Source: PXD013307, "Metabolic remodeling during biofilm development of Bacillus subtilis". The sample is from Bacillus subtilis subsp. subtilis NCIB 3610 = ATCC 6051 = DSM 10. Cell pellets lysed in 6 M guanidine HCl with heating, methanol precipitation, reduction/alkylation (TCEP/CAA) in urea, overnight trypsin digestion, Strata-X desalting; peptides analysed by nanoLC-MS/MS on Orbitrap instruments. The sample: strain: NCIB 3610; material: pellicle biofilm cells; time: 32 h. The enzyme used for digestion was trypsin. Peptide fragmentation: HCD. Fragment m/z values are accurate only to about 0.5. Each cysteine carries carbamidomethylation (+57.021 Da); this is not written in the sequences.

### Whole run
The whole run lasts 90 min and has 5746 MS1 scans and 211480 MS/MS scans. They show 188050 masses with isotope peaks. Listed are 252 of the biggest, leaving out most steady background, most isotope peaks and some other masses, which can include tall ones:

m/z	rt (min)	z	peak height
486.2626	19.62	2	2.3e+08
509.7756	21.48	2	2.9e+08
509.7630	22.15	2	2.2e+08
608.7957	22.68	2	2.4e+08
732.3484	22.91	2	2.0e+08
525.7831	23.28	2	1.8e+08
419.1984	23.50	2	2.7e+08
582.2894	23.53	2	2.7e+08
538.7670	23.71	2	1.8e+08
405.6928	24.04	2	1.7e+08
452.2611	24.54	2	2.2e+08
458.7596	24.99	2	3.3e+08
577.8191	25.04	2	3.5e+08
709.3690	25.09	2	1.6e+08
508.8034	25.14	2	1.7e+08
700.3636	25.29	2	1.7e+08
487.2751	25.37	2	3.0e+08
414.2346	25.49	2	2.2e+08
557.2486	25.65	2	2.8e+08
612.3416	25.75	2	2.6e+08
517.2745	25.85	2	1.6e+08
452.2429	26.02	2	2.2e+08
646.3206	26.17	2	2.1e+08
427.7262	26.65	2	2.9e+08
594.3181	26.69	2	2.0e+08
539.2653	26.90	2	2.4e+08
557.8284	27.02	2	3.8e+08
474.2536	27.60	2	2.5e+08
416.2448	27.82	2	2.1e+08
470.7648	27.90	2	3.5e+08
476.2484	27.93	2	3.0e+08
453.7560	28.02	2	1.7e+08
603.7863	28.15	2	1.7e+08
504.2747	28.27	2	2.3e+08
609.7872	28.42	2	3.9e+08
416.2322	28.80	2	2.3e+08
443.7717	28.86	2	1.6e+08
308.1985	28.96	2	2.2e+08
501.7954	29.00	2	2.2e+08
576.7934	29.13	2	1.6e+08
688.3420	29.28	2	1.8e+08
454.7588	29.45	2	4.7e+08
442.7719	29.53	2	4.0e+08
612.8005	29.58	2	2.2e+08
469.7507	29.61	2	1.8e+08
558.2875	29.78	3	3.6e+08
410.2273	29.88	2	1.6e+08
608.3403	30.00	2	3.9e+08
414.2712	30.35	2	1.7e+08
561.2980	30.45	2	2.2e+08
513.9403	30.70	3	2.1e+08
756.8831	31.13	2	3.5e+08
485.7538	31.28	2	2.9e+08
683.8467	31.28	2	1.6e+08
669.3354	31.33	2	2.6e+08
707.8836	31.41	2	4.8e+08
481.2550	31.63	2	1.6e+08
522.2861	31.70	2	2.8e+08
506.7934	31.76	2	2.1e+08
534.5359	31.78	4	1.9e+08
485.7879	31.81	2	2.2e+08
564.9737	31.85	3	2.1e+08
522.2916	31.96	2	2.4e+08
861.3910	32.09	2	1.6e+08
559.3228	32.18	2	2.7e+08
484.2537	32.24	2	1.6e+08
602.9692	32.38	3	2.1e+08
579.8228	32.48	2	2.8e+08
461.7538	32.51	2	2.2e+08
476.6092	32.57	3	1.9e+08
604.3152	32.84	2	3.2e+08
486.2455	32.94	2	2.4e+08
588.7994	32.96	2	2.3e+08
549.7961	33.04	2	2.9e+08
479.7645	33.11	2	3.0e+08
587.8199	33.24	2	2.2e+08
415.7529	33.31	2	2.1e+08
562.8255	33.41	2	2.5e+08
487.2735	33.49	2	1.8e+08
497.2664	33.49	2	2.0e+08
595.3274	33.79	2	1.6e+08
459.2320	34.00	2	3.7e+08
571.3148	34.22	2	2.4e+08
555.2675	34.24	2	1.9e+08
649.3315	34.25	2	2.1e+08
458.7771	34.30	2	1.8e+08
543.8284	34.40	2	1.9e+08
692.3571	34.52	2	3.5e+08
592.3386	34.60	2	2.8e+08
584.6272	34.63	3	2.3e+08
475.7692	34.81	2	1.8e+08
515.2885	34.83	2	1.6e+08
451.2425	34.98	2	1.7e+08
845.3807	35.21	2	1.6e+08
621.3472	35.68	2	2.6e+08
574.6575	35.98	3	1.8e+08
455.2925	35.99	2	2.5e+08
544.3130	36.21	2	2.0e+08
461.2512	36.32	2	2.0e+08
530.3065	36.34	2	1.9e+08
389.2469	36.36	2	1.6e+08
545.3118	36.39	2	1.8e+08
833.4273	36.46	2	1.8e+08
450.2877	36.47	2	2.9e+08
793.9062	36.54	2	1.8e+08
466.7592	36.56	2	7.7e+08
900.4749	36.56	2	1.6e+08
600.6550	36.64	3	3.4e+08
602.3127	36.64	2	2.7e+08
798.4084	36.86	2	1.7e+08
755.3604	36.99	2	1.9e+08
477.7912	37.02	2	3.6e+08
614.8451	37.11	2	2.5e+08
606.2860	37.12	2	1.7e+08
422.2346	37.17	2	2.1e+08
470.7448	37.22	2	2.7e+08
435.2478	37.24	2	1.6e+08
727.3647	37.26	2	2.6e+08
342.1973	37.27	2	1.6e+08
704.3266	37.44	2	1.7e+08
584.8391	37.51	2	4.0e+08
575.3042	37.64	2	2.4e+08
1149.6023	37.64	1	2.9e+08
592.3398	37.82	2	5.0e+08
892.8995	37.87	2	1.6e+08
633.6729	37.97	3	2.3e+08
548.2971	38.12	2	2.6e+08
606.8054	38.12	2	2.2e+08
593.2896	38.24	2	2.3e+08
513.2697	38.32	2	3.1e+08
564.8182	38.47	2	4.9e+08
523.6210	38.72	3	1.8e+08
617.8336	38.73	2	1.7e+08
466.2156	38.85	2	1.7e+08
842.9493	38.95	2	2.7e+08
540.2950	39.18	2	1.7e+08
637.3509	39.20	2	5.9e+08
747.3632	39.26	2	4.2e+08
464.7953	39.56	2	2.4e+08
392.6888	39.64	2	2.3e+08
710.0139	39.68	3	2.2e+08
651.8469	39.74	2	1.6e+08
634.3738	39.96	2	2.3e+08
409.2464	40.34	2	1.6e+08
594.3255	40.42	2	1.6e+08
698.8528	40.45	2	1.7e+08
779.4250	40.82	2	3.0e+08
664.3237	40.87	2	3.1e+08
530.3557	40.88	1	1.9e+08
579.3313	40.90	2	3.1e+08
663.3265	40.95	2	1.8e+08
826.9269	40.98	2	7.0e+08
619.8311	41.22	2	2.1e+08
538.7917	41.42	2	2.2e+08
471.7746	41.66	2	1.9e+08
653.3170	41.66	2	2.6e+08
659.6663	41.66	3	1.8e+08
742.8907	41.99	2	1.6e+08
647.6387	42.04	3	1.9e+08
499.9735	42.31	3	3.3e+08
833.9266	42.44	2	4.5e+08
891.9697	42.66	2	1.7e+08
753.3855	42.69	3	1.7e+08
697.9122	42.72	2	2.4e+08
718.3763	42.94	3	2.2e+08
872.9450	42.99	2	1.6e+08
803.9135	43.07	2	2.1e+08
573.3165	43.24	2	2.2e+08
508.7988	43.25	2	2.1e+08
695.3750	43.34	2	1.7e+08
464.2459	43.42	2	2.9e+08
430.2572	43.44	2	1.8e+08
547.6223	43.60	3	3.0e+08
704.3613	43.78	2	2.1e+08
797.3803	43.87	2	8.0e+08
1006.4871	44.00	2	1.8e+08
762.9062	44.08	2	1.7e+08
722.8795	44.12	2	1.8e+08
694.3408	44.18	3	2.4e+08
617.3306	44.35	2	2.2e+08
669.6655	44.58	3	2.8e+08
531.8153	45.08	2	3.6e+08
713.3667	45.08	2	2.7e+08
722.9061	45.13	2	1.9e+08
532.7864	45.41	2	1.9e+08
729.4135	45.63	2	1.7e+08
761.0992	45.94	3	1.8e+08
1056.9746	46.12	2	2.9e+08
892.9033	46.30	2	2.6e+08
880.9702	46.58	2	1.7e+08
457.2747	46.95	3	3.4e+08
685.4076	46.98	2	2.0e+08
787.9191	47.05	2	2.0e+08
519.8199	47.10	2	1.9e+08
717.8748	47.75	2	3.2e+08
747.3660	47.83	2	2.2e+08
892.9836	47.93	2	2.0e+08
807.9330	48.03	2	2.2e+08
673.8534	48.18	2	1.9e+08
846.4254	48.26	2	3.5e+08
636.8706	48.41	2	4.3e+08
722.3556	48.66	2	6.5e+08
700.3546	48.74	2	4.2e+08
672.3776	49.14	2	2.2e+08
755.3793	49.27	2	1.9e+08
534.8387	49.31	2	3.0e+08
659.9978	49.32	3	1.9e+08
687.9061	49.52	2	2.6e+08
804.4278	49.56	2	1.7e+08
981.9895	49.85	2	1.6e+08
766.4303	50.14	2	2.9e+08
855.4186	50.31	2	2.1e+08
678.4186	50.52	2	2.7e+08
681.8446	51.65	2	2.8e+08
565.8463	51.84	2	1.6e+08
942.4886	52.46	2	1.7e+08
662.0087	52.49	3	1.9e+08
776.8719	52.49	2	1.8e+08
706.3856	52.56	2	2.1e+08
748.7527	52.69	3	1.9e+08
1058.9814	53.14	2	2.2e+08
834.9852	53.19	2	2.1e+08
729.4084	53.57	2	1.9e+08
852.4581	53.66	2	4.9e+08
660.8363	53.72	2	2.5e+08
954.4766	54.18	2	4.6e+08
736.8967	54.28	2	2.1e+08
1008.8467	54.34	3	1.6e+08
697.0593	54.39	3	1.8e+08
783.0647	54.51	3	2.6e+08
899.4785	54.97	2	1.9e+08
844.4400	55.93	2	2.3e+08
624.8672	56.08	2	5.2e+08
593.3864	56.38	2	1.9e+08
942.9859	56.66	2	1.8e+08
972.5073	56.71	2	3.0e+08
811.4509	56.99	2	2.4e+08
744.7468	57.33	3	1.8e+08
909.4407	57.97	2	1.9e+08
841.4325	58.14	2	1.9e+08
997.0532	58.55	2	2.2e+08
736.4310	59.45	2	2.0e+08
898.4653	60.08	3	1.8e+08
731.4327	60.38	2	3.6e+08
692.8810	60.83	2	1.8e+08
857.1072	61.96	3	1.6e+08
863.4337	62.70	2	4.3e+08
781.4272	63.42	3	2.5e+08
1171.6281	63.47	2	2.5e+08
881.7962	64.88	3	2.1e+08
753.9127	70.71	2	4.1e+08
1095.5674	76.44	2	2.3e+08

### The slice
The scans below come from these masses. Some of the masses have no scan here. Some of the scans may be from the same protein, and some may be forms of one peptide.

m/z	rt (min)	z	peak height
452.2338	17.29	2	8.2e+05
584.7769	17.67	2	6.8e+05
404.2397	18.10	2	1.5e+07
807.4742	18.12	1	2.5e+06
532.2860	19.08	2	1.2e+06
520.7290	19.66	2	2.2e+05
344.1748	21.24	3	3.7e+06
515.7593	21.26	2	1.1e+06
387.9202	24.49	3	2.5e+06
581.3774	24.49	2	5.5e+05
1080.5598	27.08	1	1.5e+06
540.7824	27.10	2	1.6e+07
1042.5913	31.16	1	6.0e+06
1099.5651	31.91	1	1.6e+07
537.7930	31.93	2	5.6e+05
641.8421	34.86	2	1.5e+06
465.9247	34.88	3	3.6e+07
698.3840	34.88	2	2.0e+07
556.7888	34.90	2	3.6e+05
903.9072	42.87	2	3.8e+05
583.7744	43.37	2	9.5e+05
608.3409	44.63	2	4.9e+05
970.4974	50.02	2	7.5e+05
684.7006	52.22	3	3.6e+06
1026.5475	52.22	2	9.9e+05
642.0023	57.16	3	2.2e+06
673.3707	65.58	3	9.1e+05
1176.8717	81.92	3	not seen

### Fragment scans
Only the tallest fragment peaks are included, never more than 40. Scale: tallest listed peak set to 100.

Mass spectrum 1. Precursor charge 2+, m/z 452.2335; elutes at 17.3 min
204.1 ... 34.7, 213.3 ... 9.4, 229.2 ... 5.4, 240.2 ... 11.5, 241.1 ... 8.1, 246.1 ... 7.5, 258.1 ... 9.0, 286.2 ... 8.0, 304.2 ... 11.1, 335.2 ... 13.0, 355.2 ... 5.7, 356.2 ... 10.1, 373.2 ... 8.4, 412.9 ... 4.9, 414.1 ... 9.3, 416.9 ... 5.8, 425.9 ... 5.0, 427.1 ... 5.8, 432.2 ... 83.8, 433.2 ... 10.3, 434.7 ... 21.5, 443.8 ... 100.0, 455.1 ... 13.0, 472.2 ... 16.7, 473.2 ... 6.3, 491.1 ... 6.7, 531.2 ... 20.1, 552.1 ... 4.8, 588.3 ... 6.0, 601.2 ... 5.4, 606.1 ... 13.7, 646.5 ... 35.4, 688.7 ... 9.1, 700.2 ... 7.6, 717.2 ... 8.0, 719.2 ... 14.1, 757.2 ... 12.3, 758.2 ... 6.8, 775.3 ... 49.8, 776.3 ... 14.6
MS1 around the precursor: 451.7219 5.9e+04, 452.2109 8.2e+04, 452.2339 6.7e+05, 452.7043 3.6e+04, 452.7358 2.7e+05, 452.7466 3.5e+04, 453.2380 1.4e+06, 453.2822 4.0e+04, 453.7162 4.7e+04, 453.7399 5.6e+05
Putative peptide: KEDVPMGK
Confidence: 0.99
Fragment ions:
- 204.1: y2
- 240.2: b2-H2O
- 258.1: b2
- 335.2: y3
- 355.2: b3-H2O
- 356.2: b3-NH3
- 373.2: b3
- 432.2: y4
- 433.2: y4 iso1
- 472.2: b4
- 473.2: b4 iso1
- 531.2: y5
- 646.5: y6
- 700.2: b6
- 775.3: y7
- 776.3: y7 iso1

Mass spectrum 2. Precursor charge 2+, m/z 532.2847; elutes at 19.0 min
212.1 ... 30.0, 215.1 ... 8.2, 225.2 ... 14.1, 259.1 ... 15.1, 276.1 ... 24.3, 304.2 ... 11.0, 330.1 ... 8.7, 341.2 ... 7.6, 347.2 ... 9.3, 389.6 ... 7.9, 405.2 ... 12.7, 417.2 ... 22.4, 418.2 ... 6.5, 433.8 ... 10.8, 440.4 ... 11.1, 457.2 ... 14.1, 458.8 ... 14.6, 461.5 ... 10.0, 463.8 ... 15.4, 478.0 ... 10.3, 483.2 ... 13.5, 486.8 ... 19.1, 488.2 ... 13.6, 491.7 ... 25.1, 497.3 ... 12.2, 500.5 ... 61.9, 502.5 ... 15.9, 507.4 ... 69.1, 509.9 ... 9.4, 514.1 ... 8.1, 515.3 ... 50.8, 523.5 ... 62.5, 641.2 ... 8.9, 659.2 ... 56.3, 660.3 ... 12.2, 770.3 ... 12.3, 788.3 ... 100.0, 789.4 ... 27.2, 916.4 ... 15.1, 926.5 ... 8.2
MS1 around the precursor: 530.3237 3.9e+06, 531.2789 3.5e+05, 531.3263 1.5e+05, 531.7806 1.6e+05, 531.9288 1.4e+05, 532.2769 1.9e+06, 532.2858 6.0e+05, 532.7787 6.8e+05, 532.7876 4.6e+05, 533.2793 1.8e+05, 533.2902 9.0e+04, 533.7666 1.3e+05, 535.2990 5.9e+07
Putative peptide: unidentified

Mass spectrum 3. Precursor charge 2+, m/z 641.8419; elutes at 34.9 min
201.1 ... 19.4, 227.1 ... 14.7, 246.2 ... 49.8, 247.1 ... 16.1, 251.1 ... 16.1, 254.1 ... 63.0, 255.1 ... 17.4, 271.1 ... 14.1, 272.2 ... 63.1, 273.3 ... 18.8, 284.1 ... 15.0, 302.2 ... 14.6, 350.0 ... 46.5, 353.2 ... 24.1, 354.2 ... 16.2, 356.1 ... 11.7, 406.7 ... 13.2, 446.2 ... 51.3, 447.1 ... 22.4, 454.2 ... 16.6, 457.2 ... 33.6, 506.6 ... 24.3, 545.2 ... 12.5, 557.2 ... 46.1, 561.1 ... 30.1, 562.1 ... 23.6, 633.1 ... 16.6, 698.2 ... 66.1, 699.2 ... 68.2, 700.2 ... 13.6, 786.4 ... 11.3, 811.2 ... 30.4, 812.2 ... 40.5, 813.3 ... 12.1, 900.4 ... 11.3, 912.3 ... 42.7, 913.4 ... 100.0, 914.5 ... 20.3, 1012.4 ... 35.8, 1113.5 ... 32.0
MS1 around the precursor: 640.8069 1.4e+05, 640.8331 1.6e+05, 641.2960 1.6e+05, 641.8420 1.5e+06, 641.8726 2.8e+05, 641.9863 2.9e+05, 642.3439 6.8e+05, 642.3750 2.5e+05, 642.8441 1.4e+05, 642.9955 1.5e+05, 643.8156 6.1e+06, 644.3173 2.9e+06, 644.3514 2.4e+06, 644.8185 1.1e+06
Putative peptide: GITVTIHDAEAR
Confidence: 0.99
Fragment ions:
- 246.2: y2
- 254.1: b3-H2O
- 272.2: b3
- 350.0: y6++
- 353.2: b4-H2O
- 446.2: y4
- 454.2: b5-H2O
- 457.2: y8++
- 506.6: y9++
- 561.1: y5
- 698.2: y6
- 811.2: y7
- 912.3: y8

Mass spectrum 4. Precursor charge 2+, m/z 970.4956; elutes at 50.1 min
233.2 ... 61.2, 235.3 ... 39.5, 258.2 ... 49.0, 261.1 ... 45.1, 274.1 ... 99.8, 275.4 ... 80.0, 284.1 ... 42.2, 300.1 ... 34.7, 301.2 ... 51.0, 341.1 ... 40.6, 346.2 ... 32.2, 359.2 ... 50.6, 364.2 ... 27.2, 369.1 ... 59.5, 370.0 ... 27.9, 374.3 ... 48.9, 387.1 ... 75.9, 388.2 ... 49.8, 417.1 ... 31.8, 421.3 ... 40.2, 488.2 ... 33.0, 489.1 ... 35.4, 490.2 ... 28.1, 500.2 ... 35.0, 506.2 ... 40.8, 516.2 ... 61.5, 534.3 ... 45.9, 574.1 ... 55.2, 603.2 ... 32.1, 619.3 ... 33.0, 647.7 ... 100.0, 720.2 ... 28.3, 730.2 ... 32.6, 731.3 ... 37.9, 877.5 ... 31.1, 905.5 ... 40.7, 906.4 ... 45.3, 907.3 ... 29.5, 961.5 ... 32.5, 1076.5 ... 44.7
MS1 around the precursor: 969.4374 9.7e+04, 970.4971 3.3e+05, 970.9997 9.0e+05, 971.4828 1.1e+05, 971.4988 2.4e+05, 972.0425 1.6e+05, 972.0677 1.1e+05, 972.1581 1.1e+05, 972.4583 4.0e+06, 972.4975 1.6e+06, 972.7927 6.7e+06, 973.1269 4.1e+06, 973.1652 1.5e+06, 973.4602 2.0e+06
Putative peptide: IFSEGLPATM[Oxidation]FGVADIQK
Confidence: 0.90
Fragment ions:
- 233.2: a2
- 261.1: b2
- 516.2: b5-H2O
- 534.3: b5
- 574.1: y5
- 730.2: y7
- 877.5: y8
- 961.5: p-H2O++

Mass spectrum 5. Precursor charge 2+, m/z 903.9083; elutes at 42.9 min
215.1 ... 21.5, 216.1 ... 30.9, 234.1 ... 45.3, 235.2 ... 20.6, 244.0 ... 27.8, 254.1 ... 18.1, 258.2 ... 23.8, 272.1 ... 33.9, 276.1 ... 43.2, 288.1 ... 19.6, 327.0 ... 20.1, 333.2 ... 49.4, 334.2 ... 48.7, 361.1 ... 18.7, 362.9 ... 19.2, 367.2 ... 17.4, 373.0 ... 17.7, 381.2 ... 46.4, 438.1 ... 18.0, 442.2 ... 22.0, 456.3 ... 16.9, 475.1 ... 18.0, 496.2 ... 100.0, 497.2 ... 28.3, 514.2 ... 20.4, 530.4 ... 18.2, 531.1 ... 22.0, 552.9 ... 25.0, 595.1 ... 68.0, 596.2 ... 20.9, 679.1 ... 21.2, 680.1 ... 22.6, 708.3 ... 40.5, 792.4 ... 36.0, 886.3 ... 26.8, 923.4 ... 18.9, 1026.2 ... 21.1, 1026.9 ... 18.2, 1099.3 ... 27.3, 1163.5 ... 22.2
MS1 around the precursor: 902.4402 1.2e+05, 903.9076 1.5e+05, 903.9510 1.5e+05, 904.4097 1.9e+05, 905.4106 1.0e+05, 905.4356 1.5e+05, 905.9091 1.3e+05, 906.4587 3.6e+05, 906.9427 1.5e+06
Putative peptide: TGEGD[Dehydrated]GDDEQIIVDFSK
Confidence: 0.35
Competing matches: TGEGDGD[Dehydrated]DEQIIVDFSK (confidence 0.20); TGEGDGDD[Dehydrated]EQIIVDFSK (confidence 0.10); T[Dehydrated]GEGDGDDEQIIVDFSK (confidence 0.10); something unlisted (confidence 0.25)
Fragment ions (best match):
- 234.1: y2
- 288.1: b3
- 327.0: b4-H2O
- 381.2: y3
- 442.2: b5
- 496.2: y4
- 497.2: y4 iso1
- 595.1: y5
- 708.3: y6
- 1099.3: b11

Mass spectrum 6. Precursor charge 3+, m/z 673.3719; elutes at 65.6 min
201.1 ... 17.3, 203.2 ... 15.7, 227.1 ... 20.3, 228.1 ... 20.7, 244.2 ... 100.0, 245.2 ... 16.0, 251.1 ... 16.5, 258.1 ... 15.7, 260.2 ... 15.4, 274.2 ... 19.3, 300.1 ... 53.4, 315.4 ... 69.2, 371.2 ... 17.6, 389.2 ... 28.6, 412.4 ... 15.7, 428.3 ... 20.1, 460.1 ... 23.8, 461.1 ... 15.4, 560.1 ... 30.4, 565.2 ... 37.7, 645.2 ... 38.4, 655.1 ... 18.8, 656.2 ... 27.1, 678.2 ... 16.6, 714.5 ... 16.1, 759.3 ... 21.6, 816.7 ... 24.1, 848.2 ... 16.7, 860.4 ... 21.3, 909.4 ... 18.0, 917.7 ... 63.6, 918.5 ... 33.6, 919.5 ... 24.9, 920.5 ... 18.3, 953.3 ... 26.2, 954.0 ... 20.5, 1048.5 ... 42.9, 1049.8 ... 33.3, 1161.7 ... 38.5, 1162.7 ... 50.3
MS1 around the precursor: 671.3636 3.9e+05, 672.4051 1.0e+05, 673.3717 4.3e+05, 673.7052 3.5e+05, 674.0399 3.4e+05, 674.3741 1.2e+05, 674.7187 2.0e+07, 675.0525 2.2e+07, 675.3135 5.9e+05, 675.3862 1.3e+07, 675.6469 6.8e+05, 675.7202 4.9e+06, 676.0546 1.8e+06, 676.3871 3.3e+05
Putative peptide: LADSDAANVIEQLLHIAPK
Confidence: 0.99
Fragment ions:
- 227.1: y2-NH3
- 244.2: y2
- 300.1: b3
- 315.4: y3
- 428.3: y4
- 565.2: y5
- 678.2: y6
- 714.5: y13-H2O++
- 759.3: y14++
- 816.7: y15++
- 860.4: y16++
- 917.7: y17++
- 953.3: y18++
- 1048.5: y9
- 1161.7: y10

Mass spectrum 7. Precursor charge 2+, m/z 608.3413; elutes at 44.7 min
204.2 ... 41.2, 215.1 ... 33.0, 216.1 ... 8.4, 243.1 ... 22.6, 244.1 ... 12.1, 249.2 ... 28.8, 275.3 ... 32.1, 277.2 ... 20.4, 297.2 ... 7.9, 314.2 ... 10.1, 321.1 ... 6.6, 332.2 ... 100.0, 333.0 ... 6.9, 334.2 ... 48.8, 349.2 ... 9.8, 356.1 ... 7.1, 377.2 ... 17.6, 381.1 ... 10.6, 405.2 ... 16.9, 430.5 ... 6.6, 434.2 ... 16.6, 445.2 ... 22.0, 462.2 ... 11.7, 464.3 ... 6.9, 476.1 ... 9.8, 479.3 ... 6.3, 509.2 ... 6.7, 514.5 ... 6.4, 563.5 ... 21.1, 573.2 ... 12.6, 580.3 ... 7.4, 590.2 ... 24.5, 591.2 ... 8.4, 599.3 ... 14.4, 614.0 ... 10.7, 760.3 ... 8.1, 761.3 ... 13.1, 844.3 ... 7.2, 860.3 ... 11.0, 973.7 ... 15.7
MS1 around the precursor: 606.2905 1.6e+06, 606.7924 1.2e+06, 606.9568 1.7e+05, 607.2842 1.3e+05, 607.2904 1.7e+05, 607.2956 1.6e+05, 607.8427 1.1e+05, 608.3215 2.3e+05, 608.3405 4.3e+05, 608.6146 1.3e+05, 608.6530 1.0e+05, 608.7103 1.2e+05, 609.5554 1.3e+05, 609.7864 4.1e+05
Putative peptide: unassigned

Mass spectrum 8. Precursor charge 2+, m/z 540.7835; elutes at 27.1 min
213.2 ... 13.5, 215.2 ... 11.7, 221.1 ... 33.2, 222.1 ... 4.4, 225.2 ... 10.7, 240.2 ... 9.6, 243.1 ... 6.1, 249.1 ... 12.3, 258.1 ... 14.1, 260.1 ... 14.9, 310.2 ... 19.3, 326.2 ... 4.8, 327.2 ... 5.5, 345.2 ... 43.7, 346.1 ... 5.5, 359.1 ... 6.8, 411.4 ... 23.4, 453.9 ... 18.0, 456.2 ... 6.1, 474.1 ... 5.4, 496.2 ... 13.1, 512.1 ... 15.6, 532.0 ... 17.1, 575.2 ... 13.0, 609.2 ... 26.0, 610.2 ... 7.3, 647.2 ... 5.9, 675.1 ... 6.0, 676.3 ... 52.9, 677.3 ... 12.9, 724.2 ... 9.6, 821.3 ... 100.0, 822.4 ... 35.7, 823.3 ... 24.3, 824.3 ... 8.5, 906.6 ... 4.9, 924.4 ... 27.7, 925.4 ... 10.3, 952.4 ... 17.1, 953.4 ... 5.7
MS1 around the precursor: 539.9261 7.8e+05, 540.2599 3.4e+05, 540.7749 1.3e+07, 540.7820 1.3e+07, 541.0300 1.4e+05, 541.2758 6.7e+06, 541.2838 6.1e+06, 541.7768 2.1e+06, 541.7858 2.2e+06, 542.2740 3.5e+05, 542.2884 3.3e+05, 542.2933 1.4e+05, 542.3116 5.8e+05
Putative peptide: GVTFTTEPTK
Confidence: 0.99
Fragment ions:
- 240.2: b3-H2O
- 258.1: b3
- 327.2: y3-H2O
- 345.2: y3
- 453.9: y8-H2O++
- 456.2: y4-H2O
- 474.1: y4
- 512.1: y9++
- 532.0: p-H2O++
- 575.2: y5
- 676.3: y6
- 677.3: y6 iso1
- 823.3: y7
- 824.3: y7 iso1
- 924.4: y8
- 925.4: y8 iso1

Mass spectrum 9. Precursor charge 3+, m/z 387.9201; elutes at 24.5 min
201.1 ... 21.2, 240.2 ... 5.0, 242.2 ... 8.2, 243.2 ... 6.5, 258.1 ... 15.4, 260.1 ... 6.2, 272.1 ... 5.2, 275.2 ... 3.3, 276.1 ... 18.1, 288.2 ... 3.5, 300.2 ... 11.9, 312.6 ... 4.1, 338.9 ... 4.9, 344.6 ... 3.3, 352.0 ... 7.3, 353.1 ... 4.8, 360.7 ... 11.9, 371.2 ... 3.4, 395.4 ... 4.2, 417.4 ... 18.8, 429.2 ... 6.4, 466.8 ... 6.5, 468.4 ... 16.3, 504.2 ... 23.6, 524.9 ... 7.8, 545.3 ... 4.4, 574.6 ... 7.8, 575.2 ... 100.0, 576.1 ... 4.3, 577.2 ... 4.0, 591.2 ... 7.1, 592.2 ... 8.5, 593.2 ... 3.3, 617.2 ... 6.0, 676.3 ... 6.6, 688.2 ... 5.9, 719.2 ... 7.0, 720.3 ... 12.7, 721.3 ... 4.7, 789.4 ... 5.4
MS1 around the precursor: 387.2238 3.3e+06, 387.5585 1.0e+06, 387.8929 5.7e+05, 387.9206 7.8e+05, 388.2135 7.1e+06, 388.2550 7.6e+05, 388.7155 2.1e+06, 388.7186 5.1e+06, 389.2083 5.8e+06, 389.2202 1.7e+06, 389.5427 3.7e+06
Putative peptide: IIHRPSVVLK
Confidence: 0.90
Fragment ions:
- 242.2: y2-H2O
- 260.1: y2
- 300.2: b5-H2O++
- 468.4: y8++
- 524.9: y9++
- 545.3: y5

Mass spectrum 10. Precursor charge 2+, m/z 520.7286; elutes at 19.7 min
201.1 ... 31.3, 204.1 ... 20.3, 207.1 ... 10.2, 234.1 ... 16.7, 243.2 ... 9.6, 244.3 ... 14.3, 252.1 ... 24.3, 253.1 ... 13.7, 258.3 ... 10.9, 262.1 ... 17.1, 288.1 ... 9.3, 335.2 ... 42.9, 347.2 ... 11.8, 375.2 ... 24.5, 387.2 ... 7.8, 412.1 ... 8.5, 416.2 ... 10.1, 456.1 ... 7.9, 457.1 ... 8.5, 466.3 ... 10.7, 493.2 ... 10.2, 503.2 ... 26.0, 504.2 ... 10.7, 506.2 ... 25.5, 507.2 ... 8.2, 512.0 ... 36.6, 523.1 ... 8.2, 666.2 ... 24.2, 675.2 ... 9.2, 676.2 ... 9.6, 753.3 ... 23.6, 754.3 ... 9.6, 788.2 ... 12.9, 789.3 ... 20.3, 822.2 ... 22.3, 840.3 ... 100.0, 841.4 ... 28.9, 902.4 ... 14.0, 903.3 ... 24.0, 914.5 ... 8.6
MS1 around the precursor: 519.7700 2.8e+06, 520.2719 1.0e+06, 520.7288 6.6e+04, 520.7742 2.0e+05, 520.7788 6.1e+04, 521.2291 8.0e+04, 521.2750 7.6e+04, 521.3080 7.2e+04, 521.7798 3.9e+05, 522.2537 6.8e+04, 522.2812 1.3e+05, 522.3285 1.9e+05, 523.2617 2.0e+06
Putative peptide: AESSCMISR
Confidence: 0.99
Fragment ions:
- 201.1: b2
- 262.1: y2
- 288.1: b3
- 375.2: y3
- 506.2: y4
- 507.2: y4 iso1
- 512.0: p-H2O++
- 666.2: b6 or y5
- 753.3: y6
- 754.3: y6 iso1
- 840.3: y7
- 841.4: y7 iso1

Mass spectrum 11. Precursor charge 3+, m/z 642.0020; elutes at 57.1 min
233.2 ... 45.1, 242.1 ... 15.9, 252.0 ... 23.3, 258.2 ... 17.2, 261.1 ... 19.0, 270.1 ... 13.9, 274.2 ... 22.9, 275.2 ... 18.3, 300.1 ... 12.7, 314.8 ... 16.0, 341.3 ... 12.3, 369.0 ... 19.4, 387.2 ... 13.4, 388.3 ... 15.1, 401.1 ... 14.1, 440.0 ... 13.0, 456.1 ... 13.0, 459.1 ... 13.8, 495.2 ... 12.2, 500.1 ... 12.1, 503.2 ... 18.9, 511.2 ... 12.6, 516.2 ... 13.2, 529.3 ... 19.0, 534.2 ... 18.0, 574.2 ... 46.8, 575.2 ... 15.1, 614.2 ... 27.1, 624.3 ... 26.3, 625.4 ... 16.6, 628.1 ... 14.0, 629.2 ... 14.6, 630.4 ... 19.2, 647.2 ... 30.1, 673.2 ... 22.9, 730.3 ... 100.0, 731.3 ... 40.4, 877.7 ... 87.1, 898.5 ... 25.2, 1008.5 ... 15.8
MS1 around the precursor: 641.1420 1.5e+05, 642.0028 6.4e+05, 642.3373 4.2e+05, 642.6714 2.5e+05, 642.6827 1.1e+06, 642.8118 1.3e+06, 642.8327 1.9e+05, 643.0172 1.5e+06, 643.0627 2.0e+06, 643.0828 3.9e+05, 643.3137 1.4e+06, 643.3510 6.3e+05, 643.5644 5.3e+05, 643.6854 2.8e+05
Compared with scan 4, the neutral mass is about 15.99 Da lighter. Recurring here: that scan's b2, b5, y5, y7 and y8.
Putative peptide: IFSEGLPATMFGVADIQK
Confidence: 0.99
Fragment ions:
- 233.2: a2
- 252.0: y4++
- 258.2: y2-NH3
- 261.1: b2
- 388.3: y3
- 459.1: b4-H2O or b9++
- 503.2: y4
- 516.2: b5-H2O
- 534.2: b5
- 574.2: y5
- 575.2: y5 iso1
- 629.2: b6-H2O
- 647.2: b6
- 673.2: y6
- 730.3: y7
- 731.3: y7 iso1
- 877.7: y8
- 1008.5: y9

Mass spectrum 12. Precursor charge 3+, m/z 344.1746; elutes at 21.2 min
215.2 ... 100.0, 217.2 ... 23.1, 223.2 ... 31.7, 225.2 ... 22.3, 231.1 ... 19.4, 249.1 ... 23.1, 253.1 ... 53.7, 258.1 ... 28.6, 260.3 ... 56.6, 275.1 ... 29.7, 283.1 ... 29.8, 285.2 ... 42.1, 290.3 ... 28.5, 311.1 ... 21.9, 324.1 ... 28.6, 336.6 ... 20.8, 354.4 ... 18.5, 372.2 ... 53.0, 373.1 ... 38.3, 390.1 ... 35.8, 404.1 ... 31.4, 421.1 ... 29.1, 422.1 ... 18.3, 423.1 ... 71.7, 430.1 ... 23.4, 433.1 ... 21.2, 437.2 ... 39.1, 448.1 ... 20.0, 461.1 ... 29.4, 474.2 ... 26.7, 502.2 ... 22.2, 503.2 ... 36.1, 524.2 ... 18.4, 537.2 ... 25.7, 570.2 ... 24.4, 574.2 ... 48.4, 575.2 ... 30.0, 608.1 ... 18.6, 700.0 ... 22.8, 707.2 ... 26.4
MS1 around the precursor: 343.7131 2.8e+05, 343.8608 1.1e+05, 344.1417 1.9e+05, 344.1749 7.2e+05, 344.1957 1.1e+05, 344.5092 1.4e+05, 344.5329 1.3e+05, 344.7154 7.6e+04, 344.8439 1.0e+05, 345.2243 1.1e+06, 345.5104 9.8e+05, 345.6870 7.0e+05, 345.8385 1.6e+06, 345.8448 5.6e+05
Putative peptide: ADHHFYLK
Confidence: 0.90
Fragment ions:
- 231.1: b4++
- 260.3: y2
- 324.1: b3
- 354.4: y5++
- 423.1: y3
- 461.1: b4
- 570.2: y4
- 608.1: b5
- 707.2: y5

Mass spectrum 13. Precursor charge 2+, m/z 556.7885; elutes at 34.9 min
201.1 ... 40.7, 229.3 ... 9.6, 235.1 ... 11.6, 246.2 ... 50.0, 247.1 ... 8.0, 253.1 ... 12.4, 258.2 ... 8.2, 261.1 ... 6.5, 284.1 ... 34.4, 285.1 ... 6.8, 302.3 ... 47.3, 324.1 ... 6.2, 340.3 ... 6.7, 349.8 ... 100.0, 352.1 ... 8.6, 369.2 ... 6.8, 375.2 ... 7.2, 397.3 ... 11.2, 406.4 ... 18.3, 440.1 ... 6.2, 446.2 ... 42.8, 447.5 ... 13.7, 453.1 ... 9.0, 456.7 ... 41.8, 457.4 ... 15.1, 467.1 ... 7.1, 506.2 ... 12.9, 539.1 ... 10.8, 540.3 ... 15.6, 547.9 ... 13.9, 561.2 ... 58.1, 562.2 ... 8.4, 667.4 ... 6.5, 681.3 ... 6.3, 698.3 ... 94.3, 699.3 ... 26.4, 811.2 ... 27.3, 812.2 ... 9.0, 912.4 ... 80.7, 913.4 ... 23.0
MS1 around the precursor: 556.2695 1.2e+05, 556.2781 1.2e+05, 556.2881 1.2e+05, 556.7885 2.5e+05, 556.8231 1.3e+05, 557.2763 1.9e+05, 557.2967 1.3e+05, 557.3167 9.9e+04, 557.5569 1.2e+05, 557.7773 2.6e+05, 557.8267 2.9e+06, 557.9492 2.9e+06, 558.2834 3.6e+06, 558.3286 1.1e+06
Relative to scan 3, the neutral mass is about 170.11 Da lighter. The two peak together, so the shorter may have broken off the longer in the ion source. Shared peaks include that scan's y2, y4, y5, y6, y6++, y7, y8 and y9++.
Putative peptide: TVTIHDAEAR
Confidence: 0.99
Fragment ions:
- 201.1: b2
- 246.2: y2
- 284.1: b3-H2O
- 302.3: b3
- 349.8: y6++
- 375.2: y3
- 397.3: y7-H2O++ or b4-H2O
- 406.4: y7++
- 446.2: y4
- 456.7: y8++
- 506.2: y9++
- 547.9: p-H2O++
- 561.2: y5
- 562.2: y5 iso1
- 667.4: b6
- 681.3: y6-NH3
- 698.3: y6
- 699.3: y6 iso1
- 811.2: y7
- 812.2: y7 iso1
- 912.4: y8
- 913.4: y8 iso1

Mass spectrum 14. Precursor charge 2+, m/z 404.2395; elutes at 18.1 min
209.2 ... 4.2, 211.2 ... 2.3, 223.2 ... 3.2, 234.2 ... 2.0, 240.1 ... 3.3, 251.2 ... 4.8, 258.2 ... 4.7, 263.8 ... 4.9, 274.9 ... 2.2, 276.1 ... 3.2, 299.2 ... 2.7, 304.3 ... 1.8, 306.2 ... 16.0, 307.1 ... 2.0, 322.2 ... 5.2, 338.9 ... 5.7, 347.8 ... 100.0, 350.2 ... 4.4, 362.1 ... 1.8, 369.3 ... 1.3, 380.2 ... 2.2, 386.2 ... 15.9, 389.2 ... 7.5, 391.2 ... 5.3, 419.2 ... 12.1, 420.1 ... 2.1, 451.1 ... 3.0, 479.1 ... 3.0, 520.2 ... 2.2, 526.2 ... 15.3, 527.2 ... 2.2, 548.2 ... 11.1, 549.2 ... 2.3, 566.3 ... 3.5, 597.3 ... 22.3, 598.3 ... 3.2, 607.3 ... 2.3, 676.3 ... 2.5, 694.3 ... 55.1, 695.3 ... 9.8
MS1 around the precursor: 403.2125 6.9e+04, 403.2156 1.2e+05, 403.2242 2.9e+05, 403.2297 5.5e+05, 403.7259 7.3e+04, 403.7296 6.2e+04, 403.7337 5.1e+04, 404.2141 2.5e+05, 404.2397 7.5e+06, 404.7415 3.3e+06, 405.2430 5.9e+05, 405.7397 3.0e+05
Putative peptide: IPAHIEK
Confidence: 0.99
Fragment ions:
- 211.2: b2
- 276.1: y2
- 347.8: y6++
- 389.2: y3
- 391.2: a4
- 419.2: b4
- 420.1: b4 iso1
- 526.2: y4
- 527.2: y4 iso1
- 597.3: y5
- 598.3: y5 iso1
- 676.3: y6-H2O
- 694.3: y6
- 695.3: y6 iso1

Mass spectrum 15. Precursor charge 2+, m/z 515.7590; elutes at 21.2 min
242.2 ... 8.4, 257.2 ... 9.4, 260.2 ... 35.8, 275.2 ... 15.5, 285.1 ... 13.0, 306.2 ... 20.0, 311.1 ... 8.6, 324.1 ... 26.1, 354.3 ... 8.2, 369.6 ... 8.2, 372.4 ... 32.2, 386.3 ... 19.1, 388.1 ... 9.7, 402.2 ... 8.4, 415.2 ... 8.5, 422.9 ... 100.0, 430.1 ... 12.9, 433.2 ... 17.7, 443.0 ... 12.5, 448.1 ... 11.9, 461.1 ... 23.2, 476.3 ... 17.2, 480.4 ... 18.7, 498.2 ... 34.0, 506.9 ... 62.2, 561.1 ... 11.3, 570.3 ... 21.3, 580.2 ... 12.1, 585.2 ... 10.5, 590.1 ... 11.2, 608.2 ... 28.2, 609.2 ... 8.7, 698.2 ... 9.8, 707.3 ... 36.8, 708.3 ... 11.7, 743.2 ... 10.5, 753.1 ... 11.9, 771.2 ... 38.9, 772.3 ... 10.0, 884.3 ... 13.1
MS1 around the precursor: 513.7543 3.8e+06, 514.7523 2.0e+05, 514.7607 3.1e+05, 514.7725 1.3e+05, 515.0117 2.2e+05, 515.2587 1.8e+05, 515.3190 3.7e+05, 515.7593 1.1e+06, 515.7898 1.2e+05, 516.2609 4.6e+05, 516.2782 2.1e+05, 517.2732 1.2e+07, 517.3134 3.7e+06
The same neutral mass as scan 12, in a different charge state and at about the same time. The peaks in common include that scan's b3, b4, b5, y2, y4, y5 and y5++.
Putative peptide: ADHHFYLK
Confidence: 0.99
Fragment ions:
- 242.2: y2-H2O
- 260.2: y2
- 324.1: b3
- 354.3: y5++
- 422.9: y6++
- 461.1: b4
- 480.4: y7++
- 506.9: p-H2O++
- 570.3: y4
- 580.2: a5
- 590.1: b5-H2O
- 608.2: b5
- 609.2: b5 iso1
- 707.3: y5
- 708.3: y5 iso1
- 771.2: b6
- 772.3: b6 iso1
- 884.3: b7

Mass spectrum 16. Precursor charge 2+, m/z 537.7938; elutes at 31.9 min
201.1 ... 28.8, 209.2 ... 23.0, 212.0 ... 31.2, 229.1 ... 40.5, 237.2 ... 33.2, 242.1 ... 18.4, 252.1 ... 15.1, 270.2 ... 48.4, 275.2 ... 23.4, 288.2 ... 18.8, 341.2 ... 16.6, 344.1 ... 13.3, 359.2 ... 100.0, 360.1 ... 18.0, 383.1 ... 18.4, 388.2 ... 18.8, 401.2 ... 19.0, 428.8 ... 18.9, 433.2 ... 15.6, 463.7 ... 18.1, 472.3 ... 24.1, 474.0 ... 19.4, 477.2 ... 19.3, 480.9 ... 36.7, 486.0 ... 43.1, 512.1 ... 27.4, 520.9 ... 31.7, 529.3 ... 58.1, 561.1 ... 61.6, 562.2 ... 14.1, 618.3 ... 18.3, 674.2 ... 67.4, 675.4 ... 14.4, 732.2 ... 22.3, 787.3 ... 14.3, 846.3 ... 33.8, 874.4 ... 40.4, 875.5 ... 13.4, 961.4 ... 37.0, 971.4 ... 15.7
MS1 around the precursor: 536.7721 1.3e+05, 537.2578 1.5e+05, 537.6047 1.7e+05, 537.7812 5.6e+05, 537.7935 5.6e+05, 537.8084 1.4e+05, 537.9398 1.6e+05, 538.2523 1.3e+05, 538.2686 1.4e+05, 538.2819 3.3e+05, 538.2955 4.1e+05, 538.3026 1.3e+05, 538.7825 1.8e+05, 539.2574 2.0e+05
Putative peptide: ISSLLSDPSR
Confidence: 0.99
Fragment ions:
- 201.1: b2
- 270.2: b3-H2O
- 288.2: b3
- 359.2: y3
- 360.1: y3 iso1
- 383.1: b4-H2O
- 401.2: b4
- 428.8: y8-H2O++
- 474.0: y4
- 561.1: y5
- 562.2: y5 iso1
- 674.2: y6
- 675.4: y6 iso1
- 787.3: y7
- 874.4: y8
- 875.5: y8 iso1
- 961.4: y9

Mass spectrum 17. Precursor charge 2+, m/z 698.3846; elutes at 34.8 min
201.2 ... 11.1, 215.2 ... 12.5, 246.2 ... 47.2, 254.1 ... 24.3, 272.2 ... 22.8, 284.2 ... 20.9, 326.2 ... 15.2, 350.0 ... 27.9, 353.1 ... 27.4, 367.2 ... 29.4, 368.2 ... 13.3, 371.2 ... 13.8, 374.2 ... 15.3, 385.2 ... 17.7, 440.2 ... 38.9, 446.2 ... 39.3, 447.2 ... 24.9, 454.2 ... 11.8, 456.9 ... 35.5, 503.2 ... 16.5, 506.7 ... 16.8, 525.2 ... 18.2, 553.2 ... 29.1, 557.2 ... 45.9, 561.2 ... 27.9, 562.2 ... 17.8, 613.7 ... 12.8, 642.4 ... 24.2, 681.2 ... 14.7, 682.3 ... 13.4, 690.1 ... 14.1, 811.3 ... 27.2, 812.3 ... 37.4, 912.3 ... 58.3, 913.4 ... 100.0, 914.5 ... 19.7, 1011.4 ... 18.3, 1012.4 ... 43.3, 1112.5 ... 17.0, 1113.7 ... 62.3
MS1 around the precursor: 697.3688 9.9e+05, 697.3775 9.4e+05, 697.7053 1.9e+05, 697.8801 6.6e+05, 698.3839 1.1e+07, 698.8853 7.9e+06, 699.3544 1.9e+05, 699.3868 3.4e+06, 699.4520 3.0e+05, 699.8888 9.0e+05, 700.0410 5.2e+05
Relative to scan 3, this peptide measures about 113.09 Da heavier. The two peak together, so the shorter may have broken off the longer in the ion source. Shared peaks include scan 3's y2, y4, y5, y7, y8 and y8++. Moved by the same mass: that scan's b3 to 385.2 (b4 here).
Putative peptide: IGITVTIHDAEAR
Confidence: 0.99
Fragment ions:
- 246.2: y2
- 284.2: b3
- 367.2: b4-H2O
- 385.2: b4
- 446.2: y4
- 456.9: y8++
- 557.2: y10++
- 561.2: y5
- 681.2: y6-NH3
- 811.3: y7
- 912.3: y8
- 1011.4: y9
- 1112.5: y10

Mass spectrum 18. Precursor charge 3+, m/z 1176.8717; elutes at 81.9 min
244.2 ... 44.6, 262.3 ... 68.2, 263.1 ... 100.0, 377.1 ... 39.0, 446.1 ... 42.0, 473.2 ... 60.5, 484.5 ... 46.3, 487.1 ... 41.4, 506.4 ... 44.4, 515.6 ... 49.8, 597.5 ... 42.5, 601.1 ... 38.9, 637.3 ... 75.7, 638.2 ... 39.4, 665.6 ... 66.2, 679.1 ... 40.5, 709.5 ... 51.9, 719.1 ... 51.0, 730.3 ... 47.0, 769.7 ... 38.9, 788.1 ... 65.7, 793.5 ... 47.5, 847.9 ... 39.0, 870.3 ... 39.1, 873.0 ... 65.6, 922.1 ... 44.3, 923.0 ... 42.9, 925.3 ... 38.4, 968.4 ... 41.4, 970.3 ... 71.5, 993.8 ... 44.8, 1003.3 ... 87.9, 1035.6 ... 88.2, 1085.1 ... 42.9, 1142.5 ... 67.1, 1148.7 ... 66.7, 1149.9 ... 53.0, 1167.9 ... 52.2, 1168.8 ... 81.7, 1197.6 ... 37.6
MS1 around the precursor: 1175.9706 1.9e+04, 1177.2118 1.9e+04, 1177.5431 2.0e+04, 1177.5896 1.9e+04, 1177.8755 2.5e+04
Putative peptide: EMDGPGEGTNPDEMLLGAAATCYIITLAAMMER
Confidence: 0.60
Competing matches: something unlisted (confidence 0.40)
Fragment ions:
- 637.3: y5
- 638.2: y5 iso1
- 922.1: y17++
- 1035.6: y9
- 1148.7: y10

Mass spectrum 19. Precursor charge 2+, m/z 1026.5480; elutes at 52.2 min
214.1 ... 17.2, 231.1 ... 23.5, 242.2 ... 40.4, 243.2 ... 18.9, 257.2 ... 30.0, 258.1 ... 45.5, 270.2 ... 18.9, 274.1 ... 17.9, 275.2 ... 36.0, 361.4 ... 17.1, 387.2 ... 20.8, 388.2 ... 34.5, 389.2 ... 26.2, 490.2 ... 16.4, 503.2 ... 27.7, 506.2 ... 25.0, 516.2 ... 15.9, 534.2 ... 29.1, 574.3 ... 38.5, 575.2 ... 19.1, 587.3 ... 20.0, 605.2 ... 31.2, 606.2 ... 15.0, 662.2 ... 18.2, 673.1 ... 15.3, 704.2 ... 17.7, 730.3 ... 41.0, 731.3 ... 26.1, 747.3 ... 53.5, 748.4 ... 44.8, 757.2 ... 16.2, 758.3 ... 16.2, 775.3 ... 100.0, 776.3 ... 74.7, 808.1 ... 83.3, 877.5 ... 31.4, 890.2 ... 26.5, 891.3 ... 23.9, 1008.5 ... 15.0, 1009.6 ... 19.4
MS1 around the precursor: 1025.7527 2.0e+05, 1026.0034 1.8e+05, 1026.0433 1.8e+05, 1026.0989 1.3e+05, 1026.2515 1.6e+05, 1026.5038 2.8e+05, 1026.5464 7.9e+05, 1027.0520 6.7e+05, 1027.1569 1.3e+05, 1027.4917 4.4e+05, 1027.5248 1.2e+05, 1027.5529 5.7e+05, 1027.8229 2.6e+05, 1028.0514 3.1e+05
Against scan 11, the neutral mass is about 128.10 Da heavier. The peaks in common include scan 11's y3, y4, y5, y6, y7, y8 and y9. Shifted by that mass: scan 11's b5 to 662.2 (b6 here), b6 to 775.3 (b7 here).
Putative peptide: KIFSEGLPATMFGVADIQK
Confidence: 0.99
Fragment ions:
- 214.1: a2
- 242.2: b2
- 257.2: y2-H2O
- 275.2: y2
- 388.2: y3
- 503.2: y4
- 574.3: y5
- 575.2: y5 iso1
- 587.3: b5-H2O
- 605.2: b5
- 606.2: b5 iso1
- 662.2: b6
- 673.1: y6
- 730.3: y7
- 757.2: b7-H2O
- 758.3: b7-NH3
- 775.3: b7
- 877.5: y8
- 1008.5: y9

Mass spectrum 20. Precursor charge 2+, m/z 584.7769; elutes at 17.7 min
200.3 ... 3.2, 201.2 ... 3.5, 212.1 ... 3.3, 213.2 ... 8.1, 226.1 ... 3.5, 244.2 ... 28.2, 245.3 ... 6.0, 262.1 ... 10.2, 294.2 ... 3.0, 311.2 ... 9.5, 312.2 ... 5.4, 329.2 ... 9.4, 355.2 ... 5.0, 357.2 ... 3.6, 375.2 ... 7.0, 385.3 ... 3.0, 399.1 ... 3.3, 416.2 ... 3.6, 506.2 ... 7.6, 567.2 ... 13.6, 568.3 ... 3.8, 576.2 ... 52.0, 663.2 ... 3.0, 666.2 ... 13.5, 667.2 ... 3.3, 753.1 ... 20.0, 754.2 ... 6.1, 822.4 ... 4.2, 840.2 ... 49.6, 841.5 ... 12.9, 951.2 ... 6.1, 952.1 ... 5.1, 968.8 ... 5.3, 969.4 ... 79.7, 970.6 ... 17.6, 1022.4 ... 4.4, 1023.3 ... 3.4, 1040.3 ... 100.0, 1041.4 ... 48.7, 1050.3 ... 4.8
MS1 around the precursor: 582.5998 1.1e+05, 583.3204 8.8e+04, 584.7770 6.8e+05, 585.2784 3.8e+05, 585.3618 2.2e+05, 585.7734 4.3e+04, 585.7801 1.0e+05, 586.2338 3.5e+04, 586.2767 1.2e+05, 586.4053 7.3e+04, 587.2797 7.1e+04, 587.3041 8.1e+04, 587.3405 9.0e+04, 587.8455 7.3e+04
Relative to scan 10, this peptide measures about 128.10 Da heavier. Shared peaks include scan 10's y2, y3, y4, y6 and y7. Shifted by that mass: scan 10's b2 to 329.2 (b3 here), b3 to 416.2 (b4 here).
Putative peptide: KAESSCMISR
Confidence: 0.99
Fragment ions:
- 244.2: y2-H2O
- 262.1: y2
- 311.2: b3-H2O
- 329.2: b3
- 357.2: y3-H2O
- 375.2: y3
- 399.1: b4-NH3
- 416.2: b4
- 506.2: y4
- 663.2: b6
- 666.2: y5
- 667.2: y5 iso1
- 753.1: y6
- 754.2: y6 iso1
- 822.4: y7-H2O
- 840.2: y7
- 951.2: y8-H2O
- 969.4: y8
- 970.6: y8 iso1
- 1022.4: y9-H2O
- 1040.3: y9
- 1041.4: y9 iso1

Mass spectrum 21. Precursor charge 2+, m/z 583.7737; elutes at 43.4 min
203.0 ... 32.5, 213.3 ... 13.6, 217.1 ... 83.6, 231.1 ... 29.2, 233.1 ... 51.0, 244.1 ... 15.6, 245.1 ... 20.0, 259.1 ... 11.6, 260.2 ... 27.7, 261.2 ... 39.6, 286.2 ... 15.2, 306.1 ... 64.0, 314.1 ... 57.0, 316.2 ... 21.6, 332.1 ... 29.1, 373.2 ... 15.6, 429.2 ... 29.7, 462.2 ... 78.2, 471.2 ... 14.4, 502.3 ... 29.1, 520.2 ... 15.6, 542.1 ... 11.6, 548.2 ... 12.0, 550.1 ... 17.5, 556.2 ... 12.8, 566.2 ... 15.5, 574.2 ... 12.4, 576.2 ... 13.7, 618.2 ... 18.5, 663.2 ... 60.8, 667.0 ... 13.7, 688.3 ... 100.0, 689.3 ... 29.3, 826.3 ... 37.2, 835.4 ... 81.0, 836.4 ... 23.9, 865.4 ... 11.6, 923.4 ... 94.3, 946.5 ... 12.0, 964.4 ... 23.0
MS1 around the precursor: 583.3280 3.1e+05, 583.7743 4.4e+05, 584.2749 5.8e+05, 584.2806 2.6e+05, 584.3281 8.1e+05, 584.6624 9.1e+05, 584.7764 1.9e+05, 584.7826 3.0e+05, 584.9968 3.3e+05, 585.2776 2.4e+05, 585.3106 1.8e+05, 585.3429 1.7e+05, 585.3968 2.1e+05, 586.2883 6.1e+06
Putative peptide: no confident match

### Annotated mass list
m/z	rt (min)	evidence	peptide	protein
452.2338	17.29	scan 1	KEDVPMGK	yurT
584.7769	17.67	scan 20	KAESSCMISR	ymaD
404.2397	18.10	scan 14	IPAHIEK	yceE
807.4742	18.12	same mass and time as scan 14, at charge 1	IPAHIEK	yceE
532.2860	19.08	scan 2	not assigned	-
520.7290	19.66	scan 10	AESSCMISR	ymaD
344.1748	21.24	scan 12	ADHHFYLK	ymaD
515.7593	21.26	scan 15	ADHHFYLK	ymaD
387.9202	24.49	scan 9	IIHRPSVVLK	ymaD
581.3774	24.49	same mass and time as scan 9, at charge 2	IIHRPSVVLK	ymaD
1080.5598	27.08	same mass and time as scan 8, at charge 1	GVTFTTEPTK	yurT
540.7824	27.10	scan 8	GVTFTTEPTK	yurT
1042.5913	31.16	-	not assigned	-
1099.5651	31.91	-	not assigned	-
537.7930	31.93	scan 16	ISSLLSDPSR	ydfF
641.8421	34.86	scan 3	GITVTIHDAEAR	yceE
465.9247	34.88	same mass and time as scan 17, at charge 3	IGITVTIHDAEAR	yceE
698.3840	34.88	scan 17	IGITVTIHDAEAR	yceE
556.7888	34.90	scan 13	TVTIHDAEAR	yceE
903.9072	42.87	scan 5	TGEGD[Dehydrated]GDDEQIIVDFSK (only a guess)	yceE, if the peptide is right
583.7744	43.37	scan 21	not assigned	-
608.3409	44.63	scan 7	not assigned	-
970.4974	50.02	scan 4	IFSEGLPATM[Oxidation]FGVADIQK	yurT
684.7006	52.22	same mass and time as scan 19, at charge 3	KIFSEGLPATMFGVADIQK	yurT
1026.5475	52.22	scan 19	KIFSEGLPATMFGVADIQK	yurT
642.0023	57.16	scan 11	IFSEGLPATMFGVADIQK	yurT
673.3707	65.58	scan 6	LADSDAANVIEQLLHIAPK	ydfF
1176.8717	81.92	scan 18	EMDGPGEGTNPDEMLLGAAATCYIITLAAMMER (uncertain)	ymaD, if the peptide is right

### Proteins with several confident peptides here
- Scans 1, 4, 8, 11 and 19: 4 peptides of Uncharacterized protein YurT (yurT, O32161). These scans cover residues 29-36, 69-87 and 96-105 of its 127 residues.
- Scans 3, 13, 14 and 17: 4 peptides of Uncharacterized protein YceE (yceE, O34384). These scans cover residues 99-118 of its 192 residues. Scan 5 may belong here too.
- Scans 6 and 16: 2 peptides of Uncharacterized HTH-type transcriptional regulator YdfF (ydfF, P96683). These scans cover residues 8-17 and 72-90 of its 226 residues.
- Scans 9, 10, 12, 15 and 20: 4 peptides of Uncharacterized protein YmaD (ymaD, O31790). These scans cover residues 2-9, 96-105 and 122-131 of its 150 residues. Scan 18 may belong here too.